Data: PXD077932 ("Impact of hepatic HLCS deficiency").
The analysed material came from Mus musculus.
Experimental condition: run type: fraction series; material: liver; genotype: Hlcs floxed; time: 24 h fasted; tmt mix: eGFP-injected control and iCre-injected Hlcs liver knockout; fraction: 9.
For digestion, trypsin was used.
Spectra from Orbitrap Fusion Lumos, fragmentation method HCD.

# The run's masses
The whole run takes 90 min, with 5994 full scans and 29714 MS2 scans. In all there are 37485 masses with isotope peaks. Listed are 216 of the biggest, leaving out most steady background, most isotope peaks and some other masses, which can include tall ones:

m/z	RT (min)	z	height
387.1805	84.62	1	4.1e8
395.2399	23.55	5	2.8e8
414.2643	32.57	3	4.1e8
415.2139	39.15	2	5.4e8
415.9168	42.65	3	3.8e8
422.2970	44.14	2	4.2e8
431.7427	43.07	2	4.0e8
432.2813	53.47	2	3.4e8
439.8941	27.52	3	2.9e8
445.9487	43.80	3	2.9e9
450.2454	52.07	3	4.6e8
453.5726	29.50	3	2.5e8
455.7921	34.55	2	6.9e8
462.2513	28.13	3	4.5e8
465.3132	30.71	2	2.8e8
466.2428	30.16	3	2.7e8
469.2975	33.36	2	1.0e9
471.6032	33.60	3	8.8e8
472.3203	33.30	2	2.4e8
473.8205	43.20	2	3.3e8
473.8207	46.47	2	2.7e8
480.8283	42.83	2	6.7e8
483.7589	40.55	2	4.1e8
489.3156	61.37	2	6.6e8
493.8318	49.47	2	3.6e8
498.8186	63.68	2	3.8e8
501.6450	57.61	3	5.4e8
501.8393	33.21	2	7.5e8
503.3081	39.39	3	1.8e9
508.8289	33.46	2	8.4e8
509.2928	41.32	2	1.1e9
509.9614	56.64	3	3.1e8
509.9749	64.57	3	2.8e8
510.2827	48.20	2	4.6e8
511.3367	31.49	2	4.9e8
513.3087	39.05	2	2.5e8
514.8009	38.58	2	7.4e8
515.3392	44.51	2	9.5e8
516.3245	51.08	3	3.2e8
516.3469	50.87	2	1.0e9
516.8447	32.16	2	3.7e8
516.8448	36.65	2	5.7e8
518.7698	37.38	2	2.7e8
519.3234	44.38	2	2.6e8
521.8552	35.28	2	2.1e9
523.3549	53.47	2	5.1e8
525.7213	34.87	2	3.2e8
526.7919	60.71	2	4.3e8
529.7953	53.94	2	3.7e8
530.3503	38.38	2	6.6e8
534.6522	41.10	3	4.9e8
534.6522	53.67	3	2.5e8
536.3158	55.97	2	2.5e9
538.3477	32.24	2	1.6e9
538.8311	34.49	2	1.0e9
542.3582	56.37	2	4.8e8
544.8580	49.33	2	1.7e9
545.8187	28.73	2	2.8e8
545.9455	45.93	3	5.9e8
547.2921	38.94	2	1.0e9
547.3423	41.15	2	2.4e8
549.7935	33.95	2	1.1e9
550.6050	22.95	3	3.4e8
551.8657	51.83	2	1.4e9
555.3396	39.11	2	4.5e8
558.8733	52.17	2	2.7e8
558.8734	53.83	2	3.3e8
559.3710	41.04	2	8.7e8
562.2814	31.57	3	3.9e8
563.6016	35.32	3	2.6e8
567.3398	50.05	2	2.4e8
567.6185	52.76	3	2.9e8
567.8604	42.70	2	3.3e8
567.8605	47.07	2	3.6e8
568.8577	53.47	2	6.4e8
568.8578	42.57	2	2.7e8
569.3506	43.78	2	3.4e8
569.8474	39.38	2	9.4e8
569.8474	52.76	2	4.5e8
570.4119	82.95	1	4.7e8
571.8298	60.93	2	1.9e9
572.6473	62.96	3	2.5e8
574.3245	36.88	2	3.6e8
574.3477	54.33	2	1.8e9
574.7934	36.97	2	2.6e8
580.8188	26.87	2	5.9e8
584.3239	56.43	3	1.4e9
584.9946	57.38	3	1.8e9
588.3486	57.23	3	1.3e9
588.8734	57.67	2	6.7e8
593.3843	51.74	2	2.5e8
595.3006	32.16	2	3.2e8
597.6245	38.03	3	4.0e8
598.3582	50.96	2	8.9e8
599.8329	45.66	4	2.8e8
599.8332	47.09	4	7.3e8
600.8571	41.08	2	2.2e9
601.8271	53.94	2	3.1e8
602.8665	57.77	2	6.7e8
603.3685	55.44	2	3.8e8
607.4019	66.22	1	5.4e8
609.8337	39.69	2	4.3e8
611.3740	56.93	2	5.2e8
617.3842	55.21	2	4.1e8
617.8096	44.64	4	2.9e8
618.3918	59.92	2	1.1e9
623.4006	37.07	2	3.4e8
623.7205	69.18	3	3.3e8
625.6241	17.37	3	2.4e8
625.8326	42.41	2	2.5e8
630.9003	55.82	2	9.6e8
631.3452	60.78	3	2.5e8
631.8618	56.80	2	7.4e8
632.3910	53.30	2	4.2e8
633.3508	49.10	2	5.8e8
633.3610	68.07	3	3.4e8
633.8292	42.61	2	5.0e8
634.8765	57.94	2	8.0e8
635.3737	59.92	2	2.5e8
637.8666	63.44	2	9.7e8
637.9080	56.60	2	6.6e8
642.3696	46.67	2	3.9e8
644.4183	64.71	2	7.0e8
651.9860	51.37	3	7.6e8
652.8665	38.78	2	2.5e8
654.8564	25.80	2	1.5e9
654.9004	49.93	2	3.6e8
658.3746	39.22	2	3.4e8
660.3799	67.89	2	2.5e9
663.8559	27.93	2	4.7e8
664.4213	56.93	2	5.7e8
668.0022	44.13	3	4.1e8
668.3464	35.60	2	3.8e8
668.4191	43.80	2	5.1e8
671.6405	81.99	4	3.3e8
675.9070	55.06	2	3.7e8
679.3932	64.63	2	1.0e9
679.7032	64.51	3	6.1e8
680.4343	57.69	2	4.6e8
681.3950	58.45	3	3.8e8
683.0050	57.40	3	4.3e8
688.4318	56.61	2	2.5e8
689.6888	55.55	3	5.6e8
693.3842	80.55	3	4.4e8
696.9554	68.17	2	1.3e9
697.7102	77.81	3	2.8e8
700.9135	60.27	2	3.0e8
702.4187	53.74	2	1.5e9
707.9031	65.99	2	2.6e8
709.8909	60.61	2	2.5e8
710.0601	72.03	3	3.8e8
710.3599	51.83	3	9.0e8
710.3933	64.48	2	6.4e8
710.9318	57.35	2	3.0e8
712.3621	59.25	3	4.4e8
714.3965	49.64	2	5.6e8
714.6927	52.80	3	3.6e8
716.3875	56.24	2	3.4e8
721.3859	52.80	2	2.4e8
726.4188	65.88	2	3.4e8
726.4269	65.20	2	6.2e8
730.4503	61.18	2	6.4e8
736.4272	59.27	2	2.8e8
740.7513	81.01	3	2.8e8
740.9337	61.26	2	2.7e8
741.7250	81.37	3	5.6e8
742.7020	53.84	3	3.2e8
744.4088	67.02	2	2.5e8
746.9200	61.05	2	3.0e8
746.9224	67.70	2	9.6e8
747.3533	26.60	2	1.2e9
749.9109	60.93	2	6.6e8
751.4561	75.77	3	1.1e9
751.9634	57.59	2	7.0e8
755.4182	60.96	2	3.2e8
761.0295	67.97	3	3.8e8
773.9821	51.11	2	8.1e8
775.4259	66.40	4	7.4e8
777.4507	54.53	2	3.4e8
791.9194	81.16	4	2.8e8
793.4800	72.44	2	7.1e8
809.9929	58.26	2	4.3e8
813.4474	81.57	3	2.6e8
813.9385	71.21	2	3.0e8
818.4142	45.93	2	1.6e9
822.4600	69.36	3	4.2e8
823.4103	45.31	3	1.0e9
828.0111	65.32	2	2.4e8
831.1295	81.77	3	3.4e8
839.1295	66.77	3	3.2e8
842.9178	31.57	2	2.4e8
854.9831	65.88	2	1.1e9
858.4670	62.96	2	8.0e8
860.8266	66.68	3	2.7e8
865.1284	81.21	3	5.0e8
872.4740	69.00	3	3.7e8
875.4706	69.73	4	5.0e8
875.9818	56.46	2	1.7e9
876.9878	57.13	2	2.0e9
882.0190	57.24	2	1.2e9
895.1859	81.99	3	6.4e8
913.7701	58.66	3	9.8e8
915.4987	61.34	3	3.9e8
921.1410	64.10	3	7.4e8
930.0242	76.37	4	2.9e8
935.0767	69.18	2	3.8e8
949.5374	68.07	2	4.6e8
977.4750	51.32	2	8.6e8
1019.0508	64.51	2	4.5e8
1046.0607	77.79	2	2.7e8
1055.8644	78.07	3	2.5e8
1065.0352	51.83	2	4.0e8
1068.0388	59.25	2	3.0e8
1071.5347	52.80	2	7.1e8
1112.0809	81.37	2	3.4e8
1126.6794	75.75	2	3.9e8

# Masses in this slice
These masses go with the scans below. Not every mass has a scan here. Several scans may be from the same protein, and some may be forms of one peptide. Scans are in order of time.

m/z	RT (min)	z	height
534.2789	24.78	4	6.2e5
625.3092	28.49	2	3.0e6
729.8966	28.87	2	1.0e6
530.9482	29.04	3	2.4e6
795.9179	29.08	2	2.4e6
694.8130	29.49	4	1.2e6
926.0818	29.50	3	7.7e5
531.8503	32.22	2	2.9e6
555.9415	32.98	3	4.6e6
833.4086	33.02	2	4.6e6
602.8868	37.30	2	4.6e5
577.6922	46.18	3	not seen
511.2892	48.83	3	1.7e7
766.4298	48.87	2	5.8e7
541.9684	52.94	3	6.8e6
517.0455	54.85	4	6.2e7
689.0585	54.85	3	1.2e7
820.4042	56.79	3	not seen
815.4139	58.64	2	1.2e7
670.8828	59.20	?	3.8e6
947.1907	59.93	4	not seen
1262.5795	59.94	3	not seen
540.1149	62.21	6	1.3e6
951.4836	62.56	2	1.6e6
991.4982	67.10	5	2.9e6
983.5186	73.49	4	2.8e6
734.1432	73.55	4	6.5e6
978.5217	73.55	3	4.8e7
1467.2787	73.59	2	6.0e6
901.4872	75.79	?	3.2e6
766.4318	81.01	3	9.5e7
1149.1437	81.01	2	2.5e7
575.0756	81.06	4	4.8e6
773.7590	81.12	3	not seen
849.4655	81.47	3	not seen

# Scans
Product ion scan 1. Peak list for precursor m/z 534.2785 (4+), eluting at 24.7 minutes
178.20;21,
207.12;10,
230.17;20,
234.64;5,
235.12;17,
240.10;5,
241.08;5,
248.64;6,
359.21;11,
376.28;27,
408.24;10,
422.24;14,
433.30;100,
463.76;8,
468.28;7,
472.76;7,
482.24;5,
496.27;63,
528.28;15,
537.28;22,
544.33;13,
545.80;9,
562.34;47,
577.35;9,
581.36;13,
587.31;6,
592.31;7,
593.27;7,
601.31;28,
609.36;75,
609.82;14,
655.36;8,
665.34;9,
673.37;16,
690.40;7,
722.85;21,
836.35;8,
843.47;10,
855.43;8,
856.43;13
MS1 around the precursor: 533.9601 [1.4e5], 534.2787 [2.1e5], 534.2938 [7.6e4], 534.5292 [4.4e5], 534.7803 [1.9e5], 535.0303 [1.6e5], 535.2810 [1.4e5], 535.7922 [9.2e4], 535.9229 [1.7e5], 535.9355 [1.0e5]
Best candidate: [+229.1629]-EHIPHTEQQDQEGK[+229.1629]
Conf.: near certain
Protein: SPARC-like protein 1 (Sparcl1, P70663)
Labelled peaks: internal PH-CO 207.12, whole tag 230.17, internal PH 235.12, b2++ 248.64, b1 359.21, y1 376.28, b5++ 422.24, y2 433.30, b6-H2O++ 463.76, a2 468.28, b6++ 472.76, b10+++ 482.24, b2 496.27, b7-H2O++ 528.28, b7++ 537.28, y3-H2O 544.33, y3 562.34, a3 581.36, b8-H2O++ 592.31, internal PHTEQ 593.27, b8++ 601.31, b3 609.36, b9++ 665.34, y4-NH3 673.37, y4 690.40, b10++ 722.85, b5 843.47

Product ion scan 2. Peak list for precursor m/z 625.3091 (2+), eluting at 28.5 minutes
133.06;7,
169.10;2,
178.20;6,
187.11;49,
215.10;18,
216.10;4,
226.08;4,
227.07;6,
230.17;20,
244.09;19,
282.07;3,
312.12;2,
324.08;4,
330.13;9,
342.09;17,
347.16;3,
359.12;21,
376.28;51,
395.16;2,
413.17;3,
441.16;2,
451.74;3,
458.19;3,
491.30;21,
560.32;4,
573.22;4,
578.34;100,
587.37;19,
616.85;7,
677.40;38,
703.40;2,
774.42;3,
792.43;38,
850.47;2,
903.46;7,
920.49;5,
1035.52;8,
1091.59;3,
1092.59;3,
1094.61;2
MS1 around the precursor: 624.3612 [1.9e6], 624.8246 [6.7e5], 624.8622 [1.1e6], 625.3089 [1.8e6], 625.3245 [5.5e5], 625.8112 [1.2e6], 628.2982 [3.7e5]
Best candidate: DVDQDVSDK[+229.1629]
Conf.: near certain
Protein: 17S U2 SnRNP complex component HTATSF1 (Htatsf1, Q8BGC0)
Labelled peaks: a2 187.11, b2 215.10, internal DQ-CO 216.10, whole tag 230.17, internal DQ 244.09, b3-H2O 312.12, b3 330.13, internal DQD 359.12, y1 376.28, b4-NH3 441.16, y6-H2O++ 451.74, b4 458.19, y2 491.30, y3-H2O 560.32, b5 573.22, y3 578.34, y4 677.40, y5-H2O 774.42, y5 792.43, y6-NH3 903.46, y6 920.49, y7 1035.52

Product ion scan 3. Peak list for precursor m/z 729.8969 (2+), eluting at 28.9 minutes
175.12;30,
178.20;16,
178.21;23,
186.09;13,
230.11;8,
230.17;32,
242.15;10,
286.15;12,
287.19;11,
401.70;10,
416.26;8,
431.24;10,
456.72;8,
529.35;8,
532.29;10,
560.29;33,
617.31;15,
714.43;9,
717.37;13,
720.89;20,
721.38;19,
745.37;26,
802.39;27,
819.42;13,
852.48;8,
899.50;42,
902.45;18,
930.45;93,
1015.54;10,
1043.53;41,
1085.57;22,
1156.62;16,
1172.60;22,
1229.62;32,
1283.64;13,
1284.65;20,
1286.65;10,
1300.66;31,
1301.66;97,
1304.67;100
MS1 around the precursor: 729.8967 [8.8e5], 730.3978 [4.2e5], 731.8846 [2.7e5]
Best candidate: [+229.1629]-GSGEGQGQILQR
Conf.: near certain
Protein: Myotubularin-related protein 5 (Sbf1, Q6ZPE2)
Labelled peaks: y1 175.12, internal GQ 186.09, whole tag 230.17, internal QI 242.15, y2-NH3 286.15, b1 287.19, y3 416.26, b3 431.24, y4 529.35, a4 532.29, b4 560.29, b5 617.31, y6 714.43, a6 717.37, parent-H2O++ 720.89, parent-NH3++ 721.38, b6 745.37, b7 802.39, y8 899.50, a8 902.45, b8 930.45, a9 1015.54, b9 1043.53, y10 1085.57, b10 1156.62, y11 1172.60

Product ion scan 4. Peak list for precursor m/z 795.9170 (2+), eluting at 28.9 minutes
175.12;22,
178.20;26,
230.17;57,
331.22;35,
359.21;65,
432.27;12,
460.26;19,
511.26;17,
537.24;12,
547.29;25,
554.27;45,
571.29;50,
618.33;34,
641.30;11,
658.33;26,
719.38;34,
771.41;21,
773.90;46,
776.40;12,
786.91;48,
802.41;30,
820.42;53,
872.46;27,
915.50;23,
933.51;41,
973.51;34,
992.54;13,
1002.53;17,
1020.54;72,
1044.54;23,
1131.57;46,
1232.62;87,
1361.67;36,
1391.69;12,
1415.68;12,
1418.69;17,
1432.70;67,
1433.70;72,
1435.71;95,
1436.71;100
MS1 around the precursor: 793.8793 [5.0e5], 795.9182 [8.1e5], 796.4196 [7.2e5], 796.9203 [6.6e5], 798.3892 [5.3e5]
Best candidate: [+229.1629]-ETSATTLSPGAGNR
Conf.: near certain
Protein: Testis-expressed protein 264 homolog (Tex264, E9Q137)
Labelled peaks: y1 175.12, whole tag 230.17, a1 331.22, b1 359.21, a2 432.27, b2 460.26, b3 547.29, y6-NH3 554.27, y6 571.29, b4 618.33, y7-NH3 641.30, y7 658.33, b5 719.38, y8 771.41, parent-H2O++ 786.91, b6-H2O 802.41, b6 820.42, y9 872.46, b7-H2O 915.50, b7 933.51, y10 973.51, a8 992.54, b8-H2O 1002.53, b8 1020.54, y11 1044.54, y12 1131.57, y13 1232.62

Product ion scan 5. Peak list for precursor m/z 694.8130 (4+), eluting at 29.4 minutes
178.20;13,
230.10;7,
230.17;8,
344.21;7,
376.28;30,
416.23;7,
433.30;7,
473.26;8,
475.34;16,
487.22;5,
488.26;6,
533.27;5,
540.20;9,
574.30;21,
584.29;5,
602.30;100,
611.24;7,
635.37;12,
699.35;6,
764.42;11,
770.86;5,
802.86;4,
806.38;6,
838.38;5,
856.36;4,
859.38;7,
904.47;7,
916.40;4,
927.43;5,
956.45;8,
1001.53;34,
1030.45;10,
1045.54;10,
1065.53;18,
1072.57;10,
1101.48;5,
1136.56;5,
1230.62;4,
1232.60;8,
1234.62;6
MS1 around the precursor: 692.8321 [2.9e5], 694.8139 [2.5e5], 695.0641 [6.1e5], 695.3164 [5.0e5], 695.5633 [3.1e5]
Best candidate: [+229.1629]-GEGEPC[+57.0215]GGGAAGGGHC[+57.0215]APGM[+15.9949]EC[+57.0215]VK[+229.1629]
Conf.: near certain
Protein: Insulin-like growth factor-binding protein 7 (Igfbp7, Q3UFA6)
Labelled peaks: whole tag 230.17, y1 376.28, b2 416.23, b3 473.26, y2 475.34, y7++ 533.27, a4 574.30, b4-H2O 584.29, b4 602.30, y3 635.37, b5 699.35, y4 764.42, y13-CH4SO++ 770.86, y13++ 802.86, y14-CH4SO++ 806.38, y14++ 838.38, b17++ 856.36, b6 859.38, y6-CH4SO 904.47, b7 916.40, y7-CH4SO 1001.53, b9 1030.45, y7 1065.53, y8-CH4SO 1072.57, b10 1101.48, y8 1136.56, y9-CH4SO 1232.60

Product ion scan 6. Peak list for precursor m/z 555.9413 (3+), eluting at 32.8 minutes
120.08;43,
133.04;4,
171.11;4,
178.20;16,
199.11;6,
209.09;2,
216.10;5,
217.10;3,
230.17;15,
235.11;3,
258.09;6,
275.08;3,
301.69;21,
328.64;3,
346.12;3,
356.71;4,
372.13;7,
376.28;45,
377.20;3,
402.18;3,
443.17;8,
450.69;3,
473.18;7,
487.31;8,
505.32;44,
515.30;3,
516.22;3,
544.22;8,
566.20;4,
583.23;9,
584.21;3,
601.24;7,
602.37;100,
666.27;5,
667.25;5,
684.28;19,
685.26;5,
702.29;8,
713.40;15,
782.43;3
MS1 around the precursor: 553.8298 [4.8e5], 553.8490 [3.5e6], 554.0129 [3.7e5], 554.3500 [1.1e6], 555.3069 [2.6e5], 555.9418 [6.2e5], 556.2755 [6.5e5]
Best candidate: TPC[+57.0215]NAGTFSQPEK[+229.1629]
Conf.: near certain
Protein: Mitotic checkpoint protein BUB3 (Bub3, Q9WVA3)
Labelled peaks: immonium F 120.08, immonium C(cam) 133.04, a2 171.11, b2 199.11, internal SQ 216.10, internal FS-H2O 217.10, whole tag 230.17, internal FS 235.11, internal PC[+57.0215] 258.09, internal C[+57.0215]N 275.08, y3++ 301.69, internal C[+57.0215]NA 346.12, y4-H2O++ 356.71, internal PC[+57.0215]N 372.13, y1 376.28, internal PC[+57.0215]NA 443.17, b4 473.18, y2-H2O 487.31, y2 505.32, a5 516.22, b5 544.22, b6-H2O 583.23, b6-NH3 584.21, b6 601.24, y3 602.37, b7-H2O 684.28, b7-NH3 685.26, b7 702.29, y4-NH3 713.40

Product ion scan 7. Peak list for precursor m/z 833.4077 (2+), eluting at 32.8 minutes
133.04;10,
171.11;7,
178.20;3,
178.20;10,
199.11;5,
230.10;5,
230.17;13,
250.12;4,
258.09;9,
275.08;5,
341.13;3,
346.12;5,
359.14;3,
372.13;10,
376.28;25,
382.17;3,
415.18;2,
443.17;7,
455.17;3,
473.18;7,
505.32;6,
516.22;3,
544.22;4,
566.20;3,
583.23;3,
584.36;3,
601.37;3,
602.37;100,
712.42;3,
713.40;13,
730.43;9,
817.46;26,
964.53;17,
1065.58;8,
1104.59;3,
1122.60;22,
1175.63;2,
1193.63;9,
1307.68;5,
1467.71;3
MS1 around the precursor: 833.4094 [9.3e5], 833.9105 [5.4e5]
The same neutral mass as scan 6, at another charge and at about the same time. The peaks in common include scan 6's b2, b4, b5, y1, y2 and y3.
Best candidate: TPC[+57.0215]NAGTFSQPEK[+229.1629]
Conf.: near certain
Protein: Mitotic checkpoint protein BUB3 (Bub3, Q9WVA3)
Labelled peaks: immonium C(cam) 133.04, a2 171.11, b2 199.11, internal PC[+57.0215]-CO 230.10, whole tag 230.17, internal PC[+57.0215] 258.09, internal C[+57.0215]N 275.08, b3-H2O 341.13, internal C[+57.0215]NA 346.12, b3 359.14, internal PC[+57.0215]N 372.13, y1 376.28, internal PC[+57.0215]NA 443.17, b4-H2O 455.17, b4 473.18, y2 505.32, a5 516.22, b5 544.22, b6-H2O 583.23, y3-H2O 584.36, y3 602.37, y4-H2O 712.42, y4-NH3 713.40, y4 730.43, y5 817.46, y6 964.53, y7 1065.58, y8-H2O 1104.59, y8 1122.60, y9-H2O 1175.63, y9 1193.63, y10 1307.68, y11 1467.71

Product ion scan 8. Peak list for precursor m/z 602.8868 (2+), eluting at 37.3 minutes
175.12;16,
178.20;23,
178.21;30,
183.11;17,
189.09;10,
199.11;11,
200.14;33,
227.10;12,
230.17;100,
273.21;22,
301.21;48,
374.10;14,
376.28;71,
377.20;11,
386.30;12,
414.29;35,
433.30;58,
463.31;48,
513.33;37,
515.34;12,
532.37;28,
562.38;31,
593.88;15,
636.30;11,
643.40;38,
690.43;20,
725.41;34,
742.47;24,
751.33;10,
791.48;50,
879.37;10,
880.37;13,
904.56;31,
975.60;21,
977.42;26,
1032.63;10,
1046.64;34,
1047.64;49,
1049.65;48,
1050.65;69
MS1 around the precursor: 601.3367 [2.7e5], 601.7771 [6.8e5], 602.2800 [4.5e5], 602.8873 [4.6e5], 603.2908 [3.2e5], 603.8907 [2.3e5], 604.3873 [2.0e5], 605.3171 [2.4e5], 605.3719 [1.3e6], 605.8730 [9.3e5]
Best candidate: [+229.1629]-AITQVSK[+229.1629]
Conf.: near certain
Protein: Insulin-like growth factor-binding protein 7 (Igfbp7, Q3UFA6)
Labelled peaks: whole tag 230.17, a1 273.21, b1 301.21, y1 376.28, a2 386.30, b2 414.29, y2 463.31, b3 515.34, y3 562.38, parent-H2O++ 593.88, b4 643.40, y4 690.43, b5 742.47, y5 791.48, y6 904.56

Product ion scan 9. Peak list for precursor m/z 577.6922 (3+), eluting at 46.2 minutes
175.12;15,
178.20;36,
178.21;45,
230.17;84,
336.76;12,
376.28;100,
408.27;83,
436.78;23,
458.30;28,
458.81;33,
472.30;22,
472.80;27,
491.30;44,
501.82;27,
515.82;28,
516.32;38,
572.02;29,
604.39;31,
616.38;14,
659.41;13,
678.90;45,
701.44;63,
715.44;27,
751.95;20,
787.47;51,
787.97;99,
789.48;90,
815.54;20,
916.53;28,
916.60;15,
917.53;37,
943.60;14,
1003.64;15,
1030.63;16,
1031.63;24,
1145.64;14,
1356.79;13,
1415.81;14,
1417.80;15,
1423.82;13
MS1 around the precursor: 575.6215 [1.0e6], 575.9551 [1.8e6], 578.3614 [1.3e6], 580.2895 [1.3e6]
Best candidate: [+229.1629]-K[+229.1629]IDGASPLDK[+229.1629]
Conf.: near certain
Protein: Alcohol dehydrogenase 1 (Adh1, P00329)
Labelled peaks: whole tag 230.17, y1 376.28, b3++ 408.27, b4++ 436.78, b5++ 472.30, y2 491.30, b6++ 515.82, y3 604.39, y4 701.44, b3 815.54, y7 916.53, b5 943.60, b6 1030.63

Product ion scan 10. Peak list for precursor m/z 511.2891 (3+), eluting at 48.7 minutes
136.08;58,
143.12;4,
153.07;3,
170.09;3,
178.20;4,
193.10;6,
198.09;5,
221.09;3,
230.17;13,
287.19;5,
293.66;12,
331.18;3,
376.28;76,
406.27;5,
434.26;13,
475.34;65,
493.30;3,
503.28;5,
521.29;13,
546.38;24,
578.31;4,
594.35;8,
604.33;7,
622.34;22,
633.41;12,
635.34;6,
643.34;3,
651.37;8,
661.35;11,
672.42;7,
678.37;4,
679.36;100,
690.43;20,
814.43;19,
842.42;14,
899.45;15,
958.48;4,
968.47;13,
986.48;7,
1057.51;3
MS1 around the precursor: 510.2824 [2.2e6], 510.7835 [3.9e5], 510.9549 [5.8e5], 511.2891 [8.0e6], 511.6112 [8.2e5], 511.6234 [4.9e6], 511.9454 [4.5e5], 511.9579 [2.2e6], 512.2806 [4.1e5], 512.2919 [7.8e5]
Best candidate: [+229.1629]-GFSTGYGSAVK[+229.1629]
Conf.: near certain
Protein: Alcohol dehydrogenase 1 (Adh1, P00329)
Labelled peaks: immonium Y 136.08, internal GY-CO 193.10, internal GY 221.09, whole tag 230.17, b1 287.19, y1 376.28, a2 406.27, b2 434.26, y2 475.34, a3 493.30, b3-H2O 503.28, b3 521.29, y3 546.38, a4 594.35, b4-H2O 604.33, b4 622.34, y4 633.41, a5 651.37, b5-H2O 661.35, y5-H2O 672.42, b5 679.36, y5 690.43, a6 814.43, b6 842.42, b7 899.45, a8 958.48, b8-H2O 968.47, b8 986.48, b9 1057.51

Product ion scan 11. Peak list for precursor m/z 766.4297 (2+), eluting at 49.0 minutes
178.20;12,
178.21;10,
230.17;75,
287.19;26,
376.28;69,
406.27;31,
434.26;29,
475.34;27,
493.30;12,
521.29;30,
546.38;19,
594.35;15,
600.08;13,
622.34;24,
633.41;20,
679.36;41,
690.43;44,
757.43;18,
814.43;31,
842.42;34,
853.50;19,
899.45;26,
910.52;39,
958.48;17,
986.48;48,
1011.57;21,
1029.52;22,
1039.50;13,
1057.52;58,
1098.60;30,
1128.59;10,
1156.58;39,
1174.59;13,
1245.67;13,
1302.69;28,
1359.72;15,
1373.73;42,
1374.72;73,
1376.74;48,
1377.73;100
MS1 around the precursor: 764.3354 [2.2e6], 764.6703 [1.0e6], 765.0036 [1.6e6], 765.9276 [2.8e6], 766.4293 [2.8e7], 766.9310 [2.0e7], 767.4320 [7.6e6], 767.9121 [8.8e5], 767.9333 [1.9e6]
Same neutral mass as scan 10, in a different charge state and at about the same time. The peaks in common include that scan's b7, b8, b9, y1, y2, y3, y4 and y5.
Best candidate: [+229.1629]-GFSTGYGSAVK[+229.1629]
Conf.: near certain
Protein: Alcohol dehydrogenase 1 (Adh1, P00329)
Labelled peaks: whole tag 230.17, b1 287.19, y1 376.28, a2 406.27, b2 434.26, y2 475.34, a3 493.30, b3 521.29, y3 546.38, a4 594.35, b4 622.34, y4 633.41, b5 679.36, y5 690.43, parent-H2O++ 757.43, a6 814.43, b6 842.42, y6 853.50, b7 899.45, y7 910.52, a8 958.48, b8 986.48, y8 1011.57, a9 1029.52, b9-H2O 1039.50, b9 1057.52, y9 1098.60, a10 1128.59, b10 1156.58, y10 1245.67

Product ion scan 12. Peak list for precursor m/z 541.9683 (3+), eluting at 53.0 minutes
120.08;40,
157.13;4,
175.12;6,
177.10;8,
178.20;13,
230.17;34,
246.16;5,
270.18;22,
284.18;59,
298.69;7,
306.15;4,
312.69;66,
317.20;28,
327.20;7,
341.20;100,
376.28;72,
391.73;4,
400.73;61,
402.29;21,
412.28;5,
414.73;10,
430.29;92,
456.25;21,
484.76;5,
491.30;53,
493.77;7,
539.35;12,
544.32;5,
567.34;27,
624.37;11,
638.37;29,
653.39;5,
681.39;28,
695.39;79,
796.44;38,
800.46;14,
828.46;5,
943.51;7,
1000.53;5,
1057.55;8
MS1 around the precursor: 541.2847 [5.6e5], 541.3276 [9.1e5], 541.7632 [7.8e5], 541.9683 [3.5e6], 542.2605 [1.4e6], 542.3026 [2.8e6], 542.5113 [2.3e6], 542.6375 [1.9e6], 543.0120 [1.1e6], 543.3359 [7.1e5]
Best candidate: [+229.1629]-SLHGGFTGFDK[+229.1629]
Conf.: near certain
Protein: Galactose mutarotase (Galm, Q8K157)
Labelled peaks: immonium F 120.08, whole tag 230.17, y2++ 246.16, b3++ 284.18, internal GFT 306.15, b4++ 312.69, b1 317.20, b5++ 341.20, y1 376.28, a2 402.29, b2-H2O 412.28, b6++ 414.73, b2 430.29, b7-H2O++ 456.25, b8-H2O++ 484.76, y2 491.30, b8++ 493.77, a3 539.35, b3 567.34, b4 624.37, y3 638.37, a5 653.39, b5 681.39, y4 695.39, y5 796.44, a6 800.46, b6 828.46, y6 943.51, y7 1000.53, y8 1057.55

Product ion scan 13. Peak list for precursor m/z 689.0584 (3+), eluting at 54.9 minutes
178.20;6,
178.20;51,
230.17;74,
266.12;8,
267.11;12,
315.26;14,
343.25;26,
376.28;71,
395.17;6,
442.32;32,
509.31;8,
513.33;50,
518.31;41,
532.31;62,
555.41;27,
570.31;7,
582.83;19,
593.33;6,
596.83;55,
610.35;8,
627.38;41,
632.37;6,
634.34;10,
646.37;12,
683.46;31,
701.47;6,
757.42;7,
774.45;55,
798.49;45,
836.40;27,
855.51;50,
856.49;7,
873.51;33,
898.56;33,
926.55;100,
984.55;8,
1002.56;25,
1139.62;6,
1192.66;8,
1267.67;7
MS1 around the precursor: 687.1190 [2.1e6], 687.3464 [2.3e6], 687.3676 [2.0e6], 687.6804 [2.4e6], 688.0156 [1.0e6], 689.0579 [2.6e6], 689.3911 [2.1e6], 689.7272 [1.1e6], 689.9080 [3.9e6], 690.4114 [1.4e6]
Best candidate: [+229.1629]-LVLQN[+0.9840]GAHEVFNHK[+229.1629]
Conf.: near certain
Protein: Quinone oxidoreductase (Cryz, P47199)
Labelled peaks: whole tag 230.17, internal GAH 266.12, internal HE 267.11, a1 315.26, b1 343.25, y1 376.28, internal GAHE 395.17, b2 442.32, y2 513.33, b8++ 532.31, b3 555.41, y7++ 570.31, b9++ 596.83, y3-NH3 610.35, y3 627.38, y9++ 634.34, b10++ 646.37, b4 683.46, y4-NH3 757.42, y4 774.45, b5 798.49, b6 855.51, y5-NH3 856.49, y5 873.51, a7 898.56, b7 926.55, y6-H2O 984.55, y6 1002.56, y7 1139.62, b9 1192.66, y9 1267.67

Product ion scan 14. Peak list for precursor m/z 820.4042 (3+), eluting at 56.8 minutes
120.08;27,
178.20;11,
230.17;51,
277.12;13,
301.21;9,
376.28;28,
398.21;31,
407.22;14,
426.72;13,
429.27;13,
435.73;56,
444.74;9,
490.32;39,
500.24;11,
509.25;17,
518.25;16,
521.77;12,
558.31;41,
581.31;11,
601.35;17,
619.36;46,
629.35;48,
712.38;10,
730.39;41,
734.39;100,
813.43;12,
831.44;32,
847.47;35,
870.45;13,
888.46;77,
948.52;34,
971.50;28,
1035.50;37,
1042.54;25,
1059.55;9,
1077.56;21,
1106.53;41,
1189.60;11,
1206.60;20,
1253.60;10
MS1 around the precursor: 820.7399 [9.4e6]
Best candidate: [+229.1629]-AQEATTGM[+15.9949]AFEETIDENK[+229.1629]
Conf.: near certain
Protein: 17S U2 SnRNP complex component HTATSF1 (Htatsf1, Q8BGC0)
Labelled peaks: immonium F 120.08, whole tag 230.17, internal FE 277.12, b1 301.21, y1 376.28, b2 429.27, y2 490.32, b3 558.31, y3-H2O 601.35, y3 619.36, b4 629.35, b5-H2O 712.38, b5 730.39, y4 734.39, b6-H2O 813.43, b6 831.44, y5 847.47, b7-H2O 870.45, b7 888.46, y6 948.52, b8-CH4SO 971.50, b8 1035.50, b9-CH4SO 1042.54, y7-H2O 1059.55, y7 1077.56, b9 1106.53, b10-CH4SO 1189.60, y8 1206.60, b10 1253.60

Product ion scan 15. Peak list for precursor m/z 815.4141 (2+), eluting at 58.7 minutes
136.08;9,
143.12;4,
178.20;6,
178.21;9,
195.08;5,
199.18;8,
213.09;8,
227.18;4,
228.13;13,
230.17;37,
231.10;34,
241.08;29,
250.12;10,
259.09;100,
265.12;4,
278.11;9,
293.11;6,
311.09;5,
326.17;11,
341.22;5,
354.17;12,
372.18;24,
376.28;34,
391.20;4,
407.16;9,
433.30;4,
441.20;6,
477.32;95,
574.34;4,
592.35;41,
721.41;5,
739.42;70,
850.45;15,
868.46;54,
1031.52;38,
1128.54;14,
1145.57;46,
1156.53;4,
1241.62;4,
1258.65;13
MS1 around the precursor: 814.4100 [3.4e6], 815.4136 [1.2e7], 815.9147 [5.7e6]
Best candidate: EEIINYEFDTK[+229.1629]
Conf.: near certain
Protein: Signal peptide peptidase (Hm13, Q9D8V0)
Labelled peaks: immonium Y 136.08, internal II-CO 199.18, internal II 227.18, internal IN 228.13, whole tag 230.17, a2 231.10, b2-H2O 241.08, internal NY-CO 250.12, b2 259.09, internal YE-CO 265.12, internal NY 278.11, internal YE 293.11, internal IIN 341.22, b3-H2O 354.17, b3 372.18, y1 376.28, internal INY 391.20, internal NYE 407.16, y2 477.32, y3-H2O 574.34, y3 592.35, y4-H2O 721.41, y4 739.42, y5-H2O 850.45, y5 868.46, y6 1031.52, y7-NH3 1128.54, y7 1145.57, y8-NH3 1241.62, y8 1258.65

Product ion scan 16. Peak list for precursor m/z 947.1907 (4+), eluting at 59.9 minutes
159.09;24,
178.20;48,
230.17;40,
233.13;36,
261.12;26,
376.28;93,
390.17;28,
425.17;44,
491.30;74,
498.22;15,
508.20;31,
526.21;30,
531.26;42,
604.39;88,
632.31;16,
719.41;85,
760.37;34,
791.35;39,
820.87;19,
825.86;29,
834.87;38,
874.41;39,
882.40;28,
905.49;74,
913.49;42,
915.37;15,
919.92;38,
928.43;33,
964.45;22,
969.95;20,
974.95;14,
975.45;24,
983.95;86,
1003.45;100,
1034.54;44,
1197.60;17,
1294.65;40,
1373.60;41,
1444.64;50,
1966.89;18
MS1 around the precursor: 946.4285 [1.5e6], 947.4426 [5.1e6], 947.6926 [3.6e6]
Best candidate: [+229.1629]-EGDTQNEPSGEAHSLGQPPDDTPYEWDLDK[+229.1629]
Conf.: near certain
Protein: 17S U2 SnRNP complex component HTATSF1 (Htatsf1, Q8BGC0)
Labelled peaks: immonium W 159.09, whole tag 230.17, internal PY-CO 233.13, internal PY 261.12, y1 376.28, internal PYE 390.17, internal PPDD 425.17, y2 491.30, internal PPDDT 526.21, b3 531.26, y3 604.39, b4 632.31, y4 719.41, b5 760.37, b13++ 791.35, b14-H2O++ 825.86, b14++ 834.87, b6 874.41, b15-H2O++ 882.40, y5 905.49, b16++ 919.92, y23+++ 928.43, b17-H2O++ 974.95, a7 975.45, b17++ 983.95, b7 1003.45, y6 1034.54, y7 1197.60, y8 1294.65, b11 1373.60, b12 1444.64, b17 1966.89

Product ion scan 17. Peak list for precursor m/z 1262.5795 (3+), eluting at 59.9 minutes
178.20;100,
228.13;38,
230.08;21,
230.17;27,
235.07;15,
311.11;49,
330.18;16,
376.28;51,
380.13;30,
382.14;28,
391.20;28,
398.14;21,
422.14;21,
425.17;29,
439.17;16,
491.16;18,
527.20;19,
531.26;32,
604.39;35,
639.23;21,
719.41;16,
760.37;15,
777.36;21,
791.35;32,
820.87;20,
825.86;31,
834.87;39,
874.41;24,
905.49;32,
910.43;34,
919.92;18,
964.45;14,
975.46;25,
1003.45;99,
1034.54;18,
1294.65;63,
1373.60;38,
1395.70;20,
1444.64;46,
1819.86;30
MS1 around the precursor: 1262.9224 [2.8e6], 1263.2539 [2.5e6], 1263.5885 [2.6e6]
The same neutral mass as scan 16, in a different charge state and at about the same time. The peaks in common include that scan's b14++, b16++, y1, y3, y4, y5, y6 and y8.
Best candidate: [+229.1629]-EGDTQNEPSGEAHSLGQPPDDTPYEWDLDK[+229.1629]
Conf.: very likely
Protein: 17S U2 SnRNP complex component HTATSF1 (Htatsf1, Q8BGC0)
Labelled peaks: whole tag 230.17, y1 376.28, internal PPDD 425.17, b3 531.26, y3 604.39, y4 719.41, b5 760.37, b13++ 791.35, b14-H2O++ 825.86, b14++ 834.87, b6 874.41, y5 905.49, y13++ 910.43, b16++ 919.92, a7 975.46, b7 1003.45, y6 1034.54, y8 1294.65, b11 1373.60, y9 1395.70, b12 1444.64, y13 1819.86

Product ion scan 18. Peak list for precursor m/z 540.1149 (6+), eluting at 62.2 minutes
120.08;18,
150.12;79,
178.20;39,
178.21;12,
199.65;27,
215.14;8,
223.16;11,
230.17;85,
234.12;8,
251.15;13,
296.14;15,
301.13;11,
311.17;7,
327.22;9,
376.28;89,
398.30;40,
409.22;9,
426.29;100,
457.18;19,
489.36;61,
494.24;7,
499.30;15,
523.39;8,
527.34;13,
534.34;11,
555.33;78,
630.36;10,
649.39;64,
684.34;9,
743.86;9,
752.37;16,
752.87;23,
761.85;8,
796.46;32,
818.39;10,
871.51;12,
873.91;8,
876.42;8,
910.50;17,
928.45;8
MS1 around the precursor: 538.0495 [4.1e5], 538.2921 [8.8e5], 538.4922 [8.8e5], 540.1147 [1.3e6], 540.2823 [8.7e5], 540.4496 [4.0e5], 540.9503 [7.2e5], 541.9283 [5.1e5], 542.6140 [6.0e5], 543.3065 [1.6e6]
Best candidate: [+229.1629]-PVELGTHLQDYHIHGFDHNFC[+57.0215]LK[+229.1629]
Conf.: very likely
Protein: Galactose mutarotase (Galm, Q8K157)
Labelled peaks: immonium F 120.08, internal HL-CO 223.16, whole tag 230.17, internal HL 251.15, internal GTH 296.14, internal YH 301.13, b1 327.22, y1 376.28, a2 398.30, internal LGTH 409.22, b2 426.29, internal HGFD 457.18, y2 489.36, internal HLQD 494.24, a3 527.34, b3 555.33, y3 649.39, y10-NH3++ 743.86, y10++ 752.37, y10++ isotope 752.87, y4 796.46, y5 910.50

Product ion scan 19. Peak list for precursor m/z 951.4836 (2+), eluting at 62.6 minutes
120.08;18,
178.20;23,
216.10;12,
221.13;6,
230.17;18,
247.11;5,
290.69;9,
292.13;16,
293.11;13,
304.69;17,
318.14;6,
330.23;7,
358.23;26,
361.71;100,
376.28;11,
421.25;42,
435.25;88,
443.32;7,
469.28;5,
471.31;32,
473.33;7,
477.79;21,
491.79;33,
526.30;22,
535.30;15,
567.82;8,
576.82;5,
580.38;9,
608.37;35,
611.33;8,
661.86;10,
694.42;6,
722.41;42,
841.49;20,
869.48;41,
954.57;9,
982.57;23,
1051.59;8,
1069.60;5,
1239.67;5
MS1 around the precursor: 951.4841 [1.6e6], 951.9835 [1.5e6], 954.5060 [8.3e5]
Best candidate: [+229.1629]-QIHNFISTSTFSQY
Conf.: near certain
Protein: Alcohol dehydrogenase 1 (Adh1, P00329)
Labelled peaks: immonium F 120.08, whole tag 230.17, y2-H2O 292.13, y2-NH3 293.11, a1 330.23, b1 358.23, a2 443.32, b2 471.31, b7-H2O++ 526.30, b7++ 535.30, b8-H2O++ 576.82, a3 580.38, b3 608.37, a4 694.42, b4 722.41, a5 841.49, b5 869.48, a6 954.57, b6 982.57, b7-H2O 1051.59, b7 1069.60, b9-H2O 1239.67

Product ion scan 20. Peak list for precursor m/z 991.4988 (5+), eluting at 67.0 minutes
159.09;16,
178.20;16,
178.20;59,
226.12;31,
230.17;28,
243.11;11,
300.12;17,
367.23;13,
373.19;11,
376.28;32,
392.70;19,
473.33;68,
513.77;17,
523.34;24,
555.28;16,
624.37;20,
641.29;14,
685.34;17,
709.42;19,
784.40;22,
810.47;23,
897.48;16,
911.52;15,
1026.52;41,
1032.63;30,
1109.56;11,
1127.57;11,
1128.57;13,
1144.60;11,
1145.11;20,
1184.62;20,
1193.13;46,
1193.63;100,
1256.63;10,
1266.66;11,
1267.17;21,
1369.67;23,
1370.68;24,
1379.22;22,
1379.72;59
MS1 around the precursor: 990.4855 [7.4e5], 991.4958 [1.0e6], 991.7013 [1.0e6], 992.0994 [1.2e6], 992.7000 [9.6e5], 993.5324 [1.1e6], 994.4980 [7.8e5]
Best candidate: [+229.1629]-HSGLC[+57.0215]LETQNWPDSVNQPQFPPALLRPGEEYNHTTWFK[+229.1629] with an M+1 precursor
Conf.: very likely
Protein: Galactose mutarotase (Galm, Q8K157)
Labelled peaks: immonium W 159.09, internal QP 226.12, whole tag 230.17, internal QN 243.11, internal PDS 300.12, b1 367.23, internal PQF 373.19, y1 376.28, b5++ 392.70, b7++ 513.77, y2 523.34, b8-H2O++ 555.28, b4 624.37, internal PDSVNQ 641.29, b10++ 685.34, y3 709.42, b5 784.40, y4 810.47, b6 897.48, y5 911.52, b7 1026.52, b8-H2O 1109.56, b8 1127.57, b8 isotope 1128.57, y17++ 1144.60, y17++ isotope 1145.11, y18-NH3++ 1184.62, y18++ 1193.13, y18++ isotope 1193.63, y19++ 1266.66, y19++ isotope 1267.17, b10 1369.67, b10 isotope 1370.68, y21++ 1379.22, y21++ isotope 1379.72

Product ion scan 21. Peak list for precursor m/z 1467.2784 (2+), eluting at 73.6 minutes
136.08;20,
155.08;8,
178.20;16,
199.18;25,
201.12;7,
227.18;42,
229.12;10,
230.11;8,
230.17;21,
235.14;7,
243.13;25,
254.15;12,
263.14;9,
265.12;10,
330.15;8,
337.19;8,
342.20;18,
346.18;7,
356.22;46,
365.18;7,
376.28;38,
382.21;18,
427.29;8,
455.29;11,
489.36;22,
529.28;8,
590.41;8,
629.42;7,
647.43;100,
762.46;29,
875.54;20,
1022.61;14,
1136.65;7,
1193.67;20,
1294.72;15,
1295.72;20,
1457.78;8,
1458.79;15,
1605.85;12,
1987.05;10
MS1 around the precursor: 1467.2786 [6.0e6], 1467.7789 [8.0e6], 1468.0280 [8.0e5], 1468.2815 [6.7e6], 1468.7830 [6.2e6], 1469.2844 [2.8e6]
Best candidate: ILEVYTTQPGVQFYTGNFLDGTLK[+229.1629]
Conf.: near certain
Protein: Galactose mutarotase (Galm, Q8K157)
Labelled peaks: immonium Y 136.08, internal PG 155.08, a2 199.18, internal EV-CO 201.12, b2 227.18, internal EV 229.12, internal TQ 230.11, whole tag 230.17, internal VY-CO 235.14, internal LE 243.13, internal PGV 254.15, internal VY 263.14, internal YT 265.12, internal LEV 342.20, b3 356.22, y1 376.28, internal QPGV 382.21, a4 427.29, b4 455.29, y2 489.36, internal PGVQF 529.28, y3 590.41, y4-H2O 629.42, y4 647.43, y5 762.46, y6 875.54, y7 1022.61, y8 1136.65, y9 1193.67, y10 1294.72, y10 isotope 1295.72, y11 1457.78

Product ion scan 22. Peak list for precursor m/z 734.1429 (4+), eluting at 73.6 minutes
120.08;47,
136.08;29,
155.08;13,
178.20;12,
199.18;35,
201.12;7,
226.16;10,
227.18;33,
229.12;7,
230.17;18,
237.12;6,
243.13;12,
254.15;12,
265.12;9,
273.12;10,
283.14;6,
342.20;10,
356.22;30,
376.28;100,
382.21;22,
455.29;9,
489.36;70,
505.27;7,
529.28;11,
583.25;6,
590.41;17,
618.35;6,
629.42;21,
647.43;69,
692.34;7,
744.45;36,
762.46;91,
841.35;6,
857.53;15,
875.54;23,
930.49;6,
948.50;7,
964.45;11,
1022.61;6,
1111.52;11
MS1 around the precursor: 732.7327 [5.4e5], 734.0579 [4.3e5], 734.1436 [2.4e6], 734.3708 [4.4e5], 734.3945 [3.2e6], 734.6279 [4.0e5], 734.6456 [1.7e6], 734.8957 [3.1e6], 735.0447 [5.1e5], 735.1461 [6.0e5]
Same neutral mass as scan 21, at another charge and at about the same time. Recurring here: that scan's b4, y1, y2, y3, y4, y5, y6 and y7.
Best candidate: ILEVYTTQPGVQFYTGNFLDGTLK[+229.1629]
Conf.: near certain
Protein: Galactose mutarotase (Galm, Q8K157)
Labelled peaks: immonium F 120.08, immonium Y 136.08, internal PG 155.08, a2 199.18, internal EV-CO 201.12, b2 227.18, internal EV 229.12, whole tag 230.17, internal YT-CO 237.12, internal LE 243.13, internal PGV 254.15, internal YT 265.12, internal TGN 273.12, internal LEV 342.20, b3 356.22, y1 376.28, internal QPGV 382.21, b4 455.29, y2 489.36, internal LEVY 505.27, internal PGVQF 529.28, y3 590.41, b5 618.35, y4-H2O 629.42, y4 647.43, internal PGVQFY 692.34, y5-H2O 744.45, y5 762.46, y6-H2O 857.53, y6 875.54, b8-H2O 930.49, b8 948.50, y7 1022.61

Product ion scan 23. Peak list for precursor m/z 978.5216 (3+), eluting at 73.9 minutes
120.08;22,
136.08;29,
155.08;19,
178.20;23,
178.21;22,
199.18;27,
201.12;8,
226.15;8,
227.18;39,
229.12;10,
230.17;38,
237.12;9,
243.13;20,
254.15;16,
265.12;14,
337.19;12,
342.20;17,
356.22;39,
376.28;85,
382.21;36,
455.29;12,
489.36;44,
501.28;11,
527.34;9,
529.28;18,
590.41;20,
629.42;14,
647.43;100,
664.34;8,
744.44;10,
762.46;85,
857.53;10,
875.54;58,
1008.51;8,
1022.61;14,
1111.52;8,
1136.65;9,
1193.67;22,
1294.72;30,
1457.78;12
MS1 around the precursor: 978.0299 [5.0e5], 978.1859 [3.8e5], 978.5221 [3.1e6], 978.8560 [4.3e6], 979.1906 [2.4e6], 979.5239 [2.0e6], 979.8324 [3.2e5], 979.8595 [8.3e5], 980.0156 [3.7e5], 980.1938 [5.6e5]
Same neutral mass as scan 22, at another charge and at about the same time. Shared peaks include scan 22's b4, y1, y2, y3, y4, y5, y6 and y7.
Best candidate: ILEVYTTQPGVQFYTGNFLDGTLK[+229.1629]
Conf.: near certain
Protein: Galactose mutarotase (Galm, Q8K157)
Labelled peaks: immonium F 120.08, immonium Y 136.08, internal PG 155.08, a2 199.18, internal EV-CO 201.12, b2 227.18, internal EV 229.12, whole tag 230.17, internal YT-CO 237.12, internal LE 243.13, internal PGV 254.15, internal YT 265.12, internal LEV 342.20, b3 356.22, y1 376.28, internal QPGV 382.21, b4 455.29, y2 489.36, internal PGVQF 529.28, y3 590.41, y4-H2O 629.42, y4 647.43, y5-H2O 744.44, y5 762.46, y6-H2O 857.53, y6 875.54, y7 1022.61, y8 1136.65, y9 1193.67, y10 1294.72, y11 1457.78

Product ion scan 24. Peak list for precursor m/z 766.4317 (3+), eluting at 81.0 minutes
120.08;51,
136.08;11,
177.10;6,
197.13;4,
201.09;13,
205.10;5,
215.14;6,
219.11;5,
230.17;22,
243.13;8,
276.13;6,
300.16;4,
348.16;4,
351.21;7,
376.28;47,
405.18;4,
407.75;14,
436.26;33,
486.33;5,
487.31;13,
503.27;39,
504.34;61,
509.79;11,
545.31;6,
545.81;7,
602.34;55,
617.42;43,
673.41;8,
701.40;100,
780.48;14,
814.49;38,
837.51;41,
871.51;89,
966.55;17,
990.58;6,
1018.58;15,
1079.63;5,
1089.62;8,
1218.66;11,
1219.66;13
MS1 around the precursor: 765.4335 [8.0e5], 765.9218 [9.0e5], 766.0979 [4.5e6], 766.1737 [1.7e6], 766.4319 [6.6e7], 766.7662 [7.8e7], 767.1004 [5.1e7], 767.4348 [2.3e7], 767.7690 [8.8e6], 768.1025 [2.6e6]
Best candidate: [+229.1629]-ASDVVLGFAELEGYLQK[+229.1629]
Conf.: near certain
Protein: Galactose mutarotase (Galm, Q8K157)
Labelled peaks: immonium F 120.08, immonium Y 136.08, internal GF-CO 177.10, internal AE 201.09, internal GF 205.10, internal EL-CO 215.14, internal FA 219.11, whole tag 230.17, internal EL 243.13, internal GFA 276.13, internal LEG 300.16, internal FAE 348.16, y1 376.28, internal GFAE 405.18, y2-H2O 486.33, y2-NH3 487.31, b3 503.27, y2 504.34, b4 602.34, y3 617.42, a5 673.41, b5 701.40, y4 780.48, b6 814.49, y5 837.51, b7 871.51, y6 966.55, a8 990.58, b8 1018.58, y7 1079.63, b9 1089.62, b10 1218.66, b10 isotope 1219.66

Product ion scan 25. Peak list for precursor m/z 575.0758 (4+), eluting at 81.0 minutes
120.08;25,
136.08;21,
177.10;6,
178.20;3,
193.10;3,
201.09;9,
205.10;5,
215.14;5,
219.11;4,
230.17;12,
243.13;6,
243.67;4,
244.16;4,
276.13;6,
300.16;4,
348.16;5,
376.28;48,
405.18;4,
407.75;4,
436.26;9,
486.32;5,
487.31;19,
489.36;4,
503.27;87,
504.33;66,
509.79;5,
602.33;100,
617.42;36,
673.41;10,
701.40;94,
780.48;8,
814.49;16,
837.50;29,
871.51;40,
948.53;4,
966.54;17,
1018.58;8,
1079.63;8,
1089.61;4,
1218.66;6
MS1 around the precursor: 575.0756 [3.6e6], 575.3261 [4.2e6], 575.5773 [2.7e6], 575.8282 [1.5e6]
The same neutral mass as scan 24, at another charge and at about the same time. The peaks in common include that scan's b10, y1, y2, y3, y4, y5, y6 and y7.
Best candidate: [+229.1629]-ASDVVLGFAELEGYLQK[+229.1629]
Conf.: near certain
Protein: Galactose mutarotase (Galm, Q8K157)
Labelled peaks: immonium F 120.08, immonium Y 136.08, internal GF-CO 177.10, internal AE 201.09, internal GF 205.10, internal EL-CO 215.14, internal FA 219.11, whole tag 230.17, internal EL 243.13, y2-NH3++ 244.16, internal GFA 276.13, internal LEG 300.16, internal FAE 348.16, y1 376.28, internal GFAE 405.18, y2-H2O 486.32, y2-NH3 487.31, b3 503.27, y2 504.33, b4 602.33, y3 617.42, a5 673.41, b5 701.40, y4 780.48, b6 814.49, y5 837.50, b7 871.51, y6-H2O 948.53, y6 966.54, b8 1018.58, y7 1079.63, b9 1089.61, b10 1218.66

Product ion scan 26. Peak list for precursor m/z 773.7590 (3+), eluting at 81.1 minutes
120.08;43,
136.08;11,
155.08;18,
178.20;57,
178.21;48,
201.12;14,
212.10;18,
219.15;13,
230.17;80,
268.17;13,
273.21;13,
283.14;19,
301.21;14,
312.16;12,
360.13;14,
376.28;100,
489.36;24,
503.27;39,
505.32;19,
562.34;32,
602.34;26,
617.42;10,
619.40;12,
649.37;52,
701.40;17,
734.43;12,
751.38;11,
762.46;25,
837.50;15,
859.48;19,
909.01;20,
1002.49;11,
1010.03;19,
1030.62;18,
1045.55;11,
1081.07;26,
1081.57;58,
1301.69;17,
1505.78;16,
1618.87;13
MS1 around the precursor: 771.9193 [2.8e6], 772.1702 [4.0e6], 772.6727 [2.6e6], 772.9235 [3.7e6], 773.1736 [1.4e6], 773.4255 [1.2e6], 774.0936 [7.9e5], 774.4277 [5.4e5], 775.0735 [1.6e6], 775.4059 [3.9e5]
Relative to scan 25, the neutral mass is about 21.98 Da heavier. Recurring here: that scan's b3, b4, b5, y1, y3 and y5.
Best candidate: [+229.1629]-ASDVVLGFAELEGYLQK[+229.1629] plus a sodium ion in place of a proton (+21.982 Da), site not determined
Conf.: very likely
Protein: Galactose mutarotase (Galm, Q8K157)
Labelled peaks: immonium F 120.08, immonium Y 136.08, whole tag 230.17, a1 273.21, b1 301.21, y1 376.28, b3 503.27, b4 602.34, y3 617.42, b5 701.40, y5 837.50, y13++ 859.48, y14++ 909.01, y16++ 1010.03, y9 1301.69, y11 1505.78, y12 1618.87

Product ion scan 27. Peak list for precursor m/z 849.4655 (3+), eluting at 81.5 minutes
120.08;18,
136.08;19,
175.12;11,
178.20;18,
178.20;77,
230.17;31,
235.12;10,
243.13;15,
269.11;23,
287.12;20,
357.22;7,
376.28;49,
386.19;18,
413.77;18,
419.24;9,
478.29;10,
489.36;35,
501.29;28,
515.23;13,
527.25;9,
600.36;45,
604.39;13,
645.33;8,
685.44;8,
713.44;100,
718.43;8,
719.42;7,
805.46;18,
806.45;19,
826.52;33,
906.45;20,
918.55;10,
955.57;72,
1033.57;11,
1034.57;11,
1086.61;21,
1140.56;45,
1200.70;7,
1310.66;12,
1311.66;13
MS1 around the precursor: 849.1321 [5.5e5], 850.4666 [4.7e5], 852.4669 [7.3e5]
Best candidate: [+229.1629]-GVDVIIEMLANEN[+0.9840]LSNDLK[+229.1629]
Conf.: very likely
Other candidates: [+229.1629]-GVDVIIEMLAN[+0.9840]ENLSNDLK[+229.1629] (long shot)
Protein: Quinone oxidoreductase (Cryz, P47199)
Labelled peaks (top candidate): whole tag 230.17, internal IE 243.13, y1 376.28, y2 489.36, b3 501.29, b4 600.36, y3 604.39, a5 685.44, b5 713.44, y4 718.43, y5 805.46, b6 826.52, y6 918.55, b7 955.57, y7 1033.57, y7 isotope 1034.57, b8 1086.61

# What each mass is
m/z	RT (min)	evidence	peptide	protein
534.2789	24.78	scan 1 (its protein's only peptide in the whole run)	[+229.1629]-EHIPHTEQQDQEGK[+229.1629]	Sparcl1 (rests on one peptide)
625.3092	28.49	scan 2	DVDQDVSDK[+229.1629]	Htatsf1
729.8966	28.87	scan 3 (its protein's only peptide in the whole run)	[+229.1629]-GSGEGQGQILQR	Sbf1 (rests on one peptide)
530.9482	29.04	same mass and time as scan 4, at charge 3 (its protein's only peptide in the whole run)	[+229.1629]-ETSATTLSPGAGNR	Tex264 (rests on one peptide)
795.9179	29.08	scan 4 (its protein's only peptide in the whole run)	[+229.1629]-ETSATTLSPGAGNR	Tex264 (rests on one peptide)
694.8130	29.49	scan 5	[+229.1629]-GEGEPC[+57.0215]GGGAAGGGHC[+57.0215]APGM[+15.9949]EC[+57.0215]VK[+229.1629]	Igfbp7
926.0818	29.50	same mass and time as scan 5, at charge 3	[+229.1629]-GEGEPC[+57.0215]GGGAAGGGHC[+57.0215]APGM[+15.9949]EC[+57.0215]VK[+229.1629]	Igfbp7
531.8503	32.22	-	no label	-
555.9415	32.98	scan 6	TPC[+57.0215]NAGTFSQPEK[+229.1629]	Bub3
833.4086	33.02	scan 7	TPC[+57.0215]NAGTFSQPEK[+229.1629]	Bub3
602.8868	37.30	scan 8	[+229.1629]-AITQVSK[+229.1629]	Igfbp7
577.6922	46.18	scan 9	[+229.1629]-K[+229.1629]IDGASPLDK[+229.1629]	Adh1
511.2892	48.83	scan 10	[+229.1629]-GFSTGYGSAVK[+229.1629]	Adh1
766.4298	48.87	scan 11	[+229.1629]-GFSTGYGSAVK[+229.1629]	Adh1
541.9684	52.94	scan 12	[+229.1629]-SLHGGFTGFDK[+229.1629]	Galm
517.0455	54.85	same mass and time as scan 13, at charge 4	[+229.1629]-LVLQN[+0.9840]GAHEVFNHK[+229.1629]	Cryz
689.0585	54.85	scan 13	[+229.1629]-LVLQN[+0.9840]GAHEVFNHK[+229.1629]	Cryz
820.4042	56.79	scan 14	[+229.1629]-AQEATTGM[+15.9949]AFEETIDENK[+229.1629]	Htatsf1
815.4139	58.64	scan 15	EEIINYEFDTK[+229.1629]	Hm13
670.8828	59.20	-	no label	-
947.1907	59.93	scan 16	[+229.1629]-EGDTQNEPSGEAHSLGQPPDDTPYEWDLDK[+229.1629]	Htatsf1
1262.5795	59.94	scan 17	[+229.1629]-EGDTQNEPSGEAHSLGQPPDDTPYEWDLDK[+229.1629]	Htatsf1
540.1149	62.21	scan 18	[+229.1629]-PVELGTHLQDYHIHGFDHNFC[+57.0215]LK[+229.1629]	Galm
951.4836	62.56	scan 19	[+229.1629]-QIHNFISTSTFSQY	Adh1
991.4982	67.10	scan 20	[+229.1629]-HSGLC[+57.0215]LETQNWPDSVNQPQFPPALLRPGEEYNHTTWFK[+229.1629] with an M+1 precursor	Galm
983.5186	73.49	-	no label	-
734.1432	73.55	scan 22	ILEVYTTQPGVQFYTGNFLDGTLK[+229.1629]	Galm
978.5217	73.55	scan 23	ILEVYTTQPGVQFYTGNFLDGTLK[+229.1629]	Galm
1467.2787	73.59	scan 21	ILEVYTTQPGVQFYTGNFLDGTLK[+229.1629]	Galm
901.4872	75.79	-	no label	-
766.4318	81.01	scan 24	[+229.1629]-ASDVVLGFAELEGYLQK[+229.1629]	Galm
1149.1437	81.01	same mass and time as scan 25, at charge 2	[+229.1629]-ASDVVLGFAELEGYLQK[+229.1629]	Galm
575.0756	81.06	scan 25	[+229.1629]-ASDVVLGFAELEGYLQK[+229.1629]	Galm
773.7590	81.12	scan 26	[+229.1629]-ASDVVLGFAELEGYLQK[+229.1629], carrying a sodium ion in place of a proton (+21.982 Da) at an undetermined site	Galm
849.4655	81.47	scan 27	[+229.1629]-GVDVIIEMLANEN[+0.9840]LSNDLK[+229.1629] (site uncertain)	Cryz

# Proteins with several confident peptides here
- Scans 2, 14, 16 and 17: 3 peptides of 17S U2 SnRNP complex component HTATSF1 (Htatsf1, Q8BGC0). These scans cover residues 28-57, 414-431 and 572-580 of its 757 residues.
- Scans 5 and 8: 2 peptides of Insulin-like growth factor-binding protein 7 (Igfbp7, Q3UFA6). These scans cover residues 66-89 and 147-153 of its 282 residues.
- Scans 9, 10, 11 and 19: 3 peptides of Alcohol dehydrogenase 1 (Adh1, P00329). These scans cover residues 137-150, 160-169 and 176-186 of its 375 residues.
- Scans 12, 18, 20, 21, 22, 23, 24, 25 and 26: 5 peptides of Galactose mutarotase (Galm, Q8K157). These scans cover residues 52-68, 105-115, 227-249, 268-291 and 301-338 of its 342 residues.
- Scans 13 and 27: 2 peptides of Quinone oxidoreductase (Cryz, P47199). These scans cover residues 188-201 and 219-237 of its 331 residues.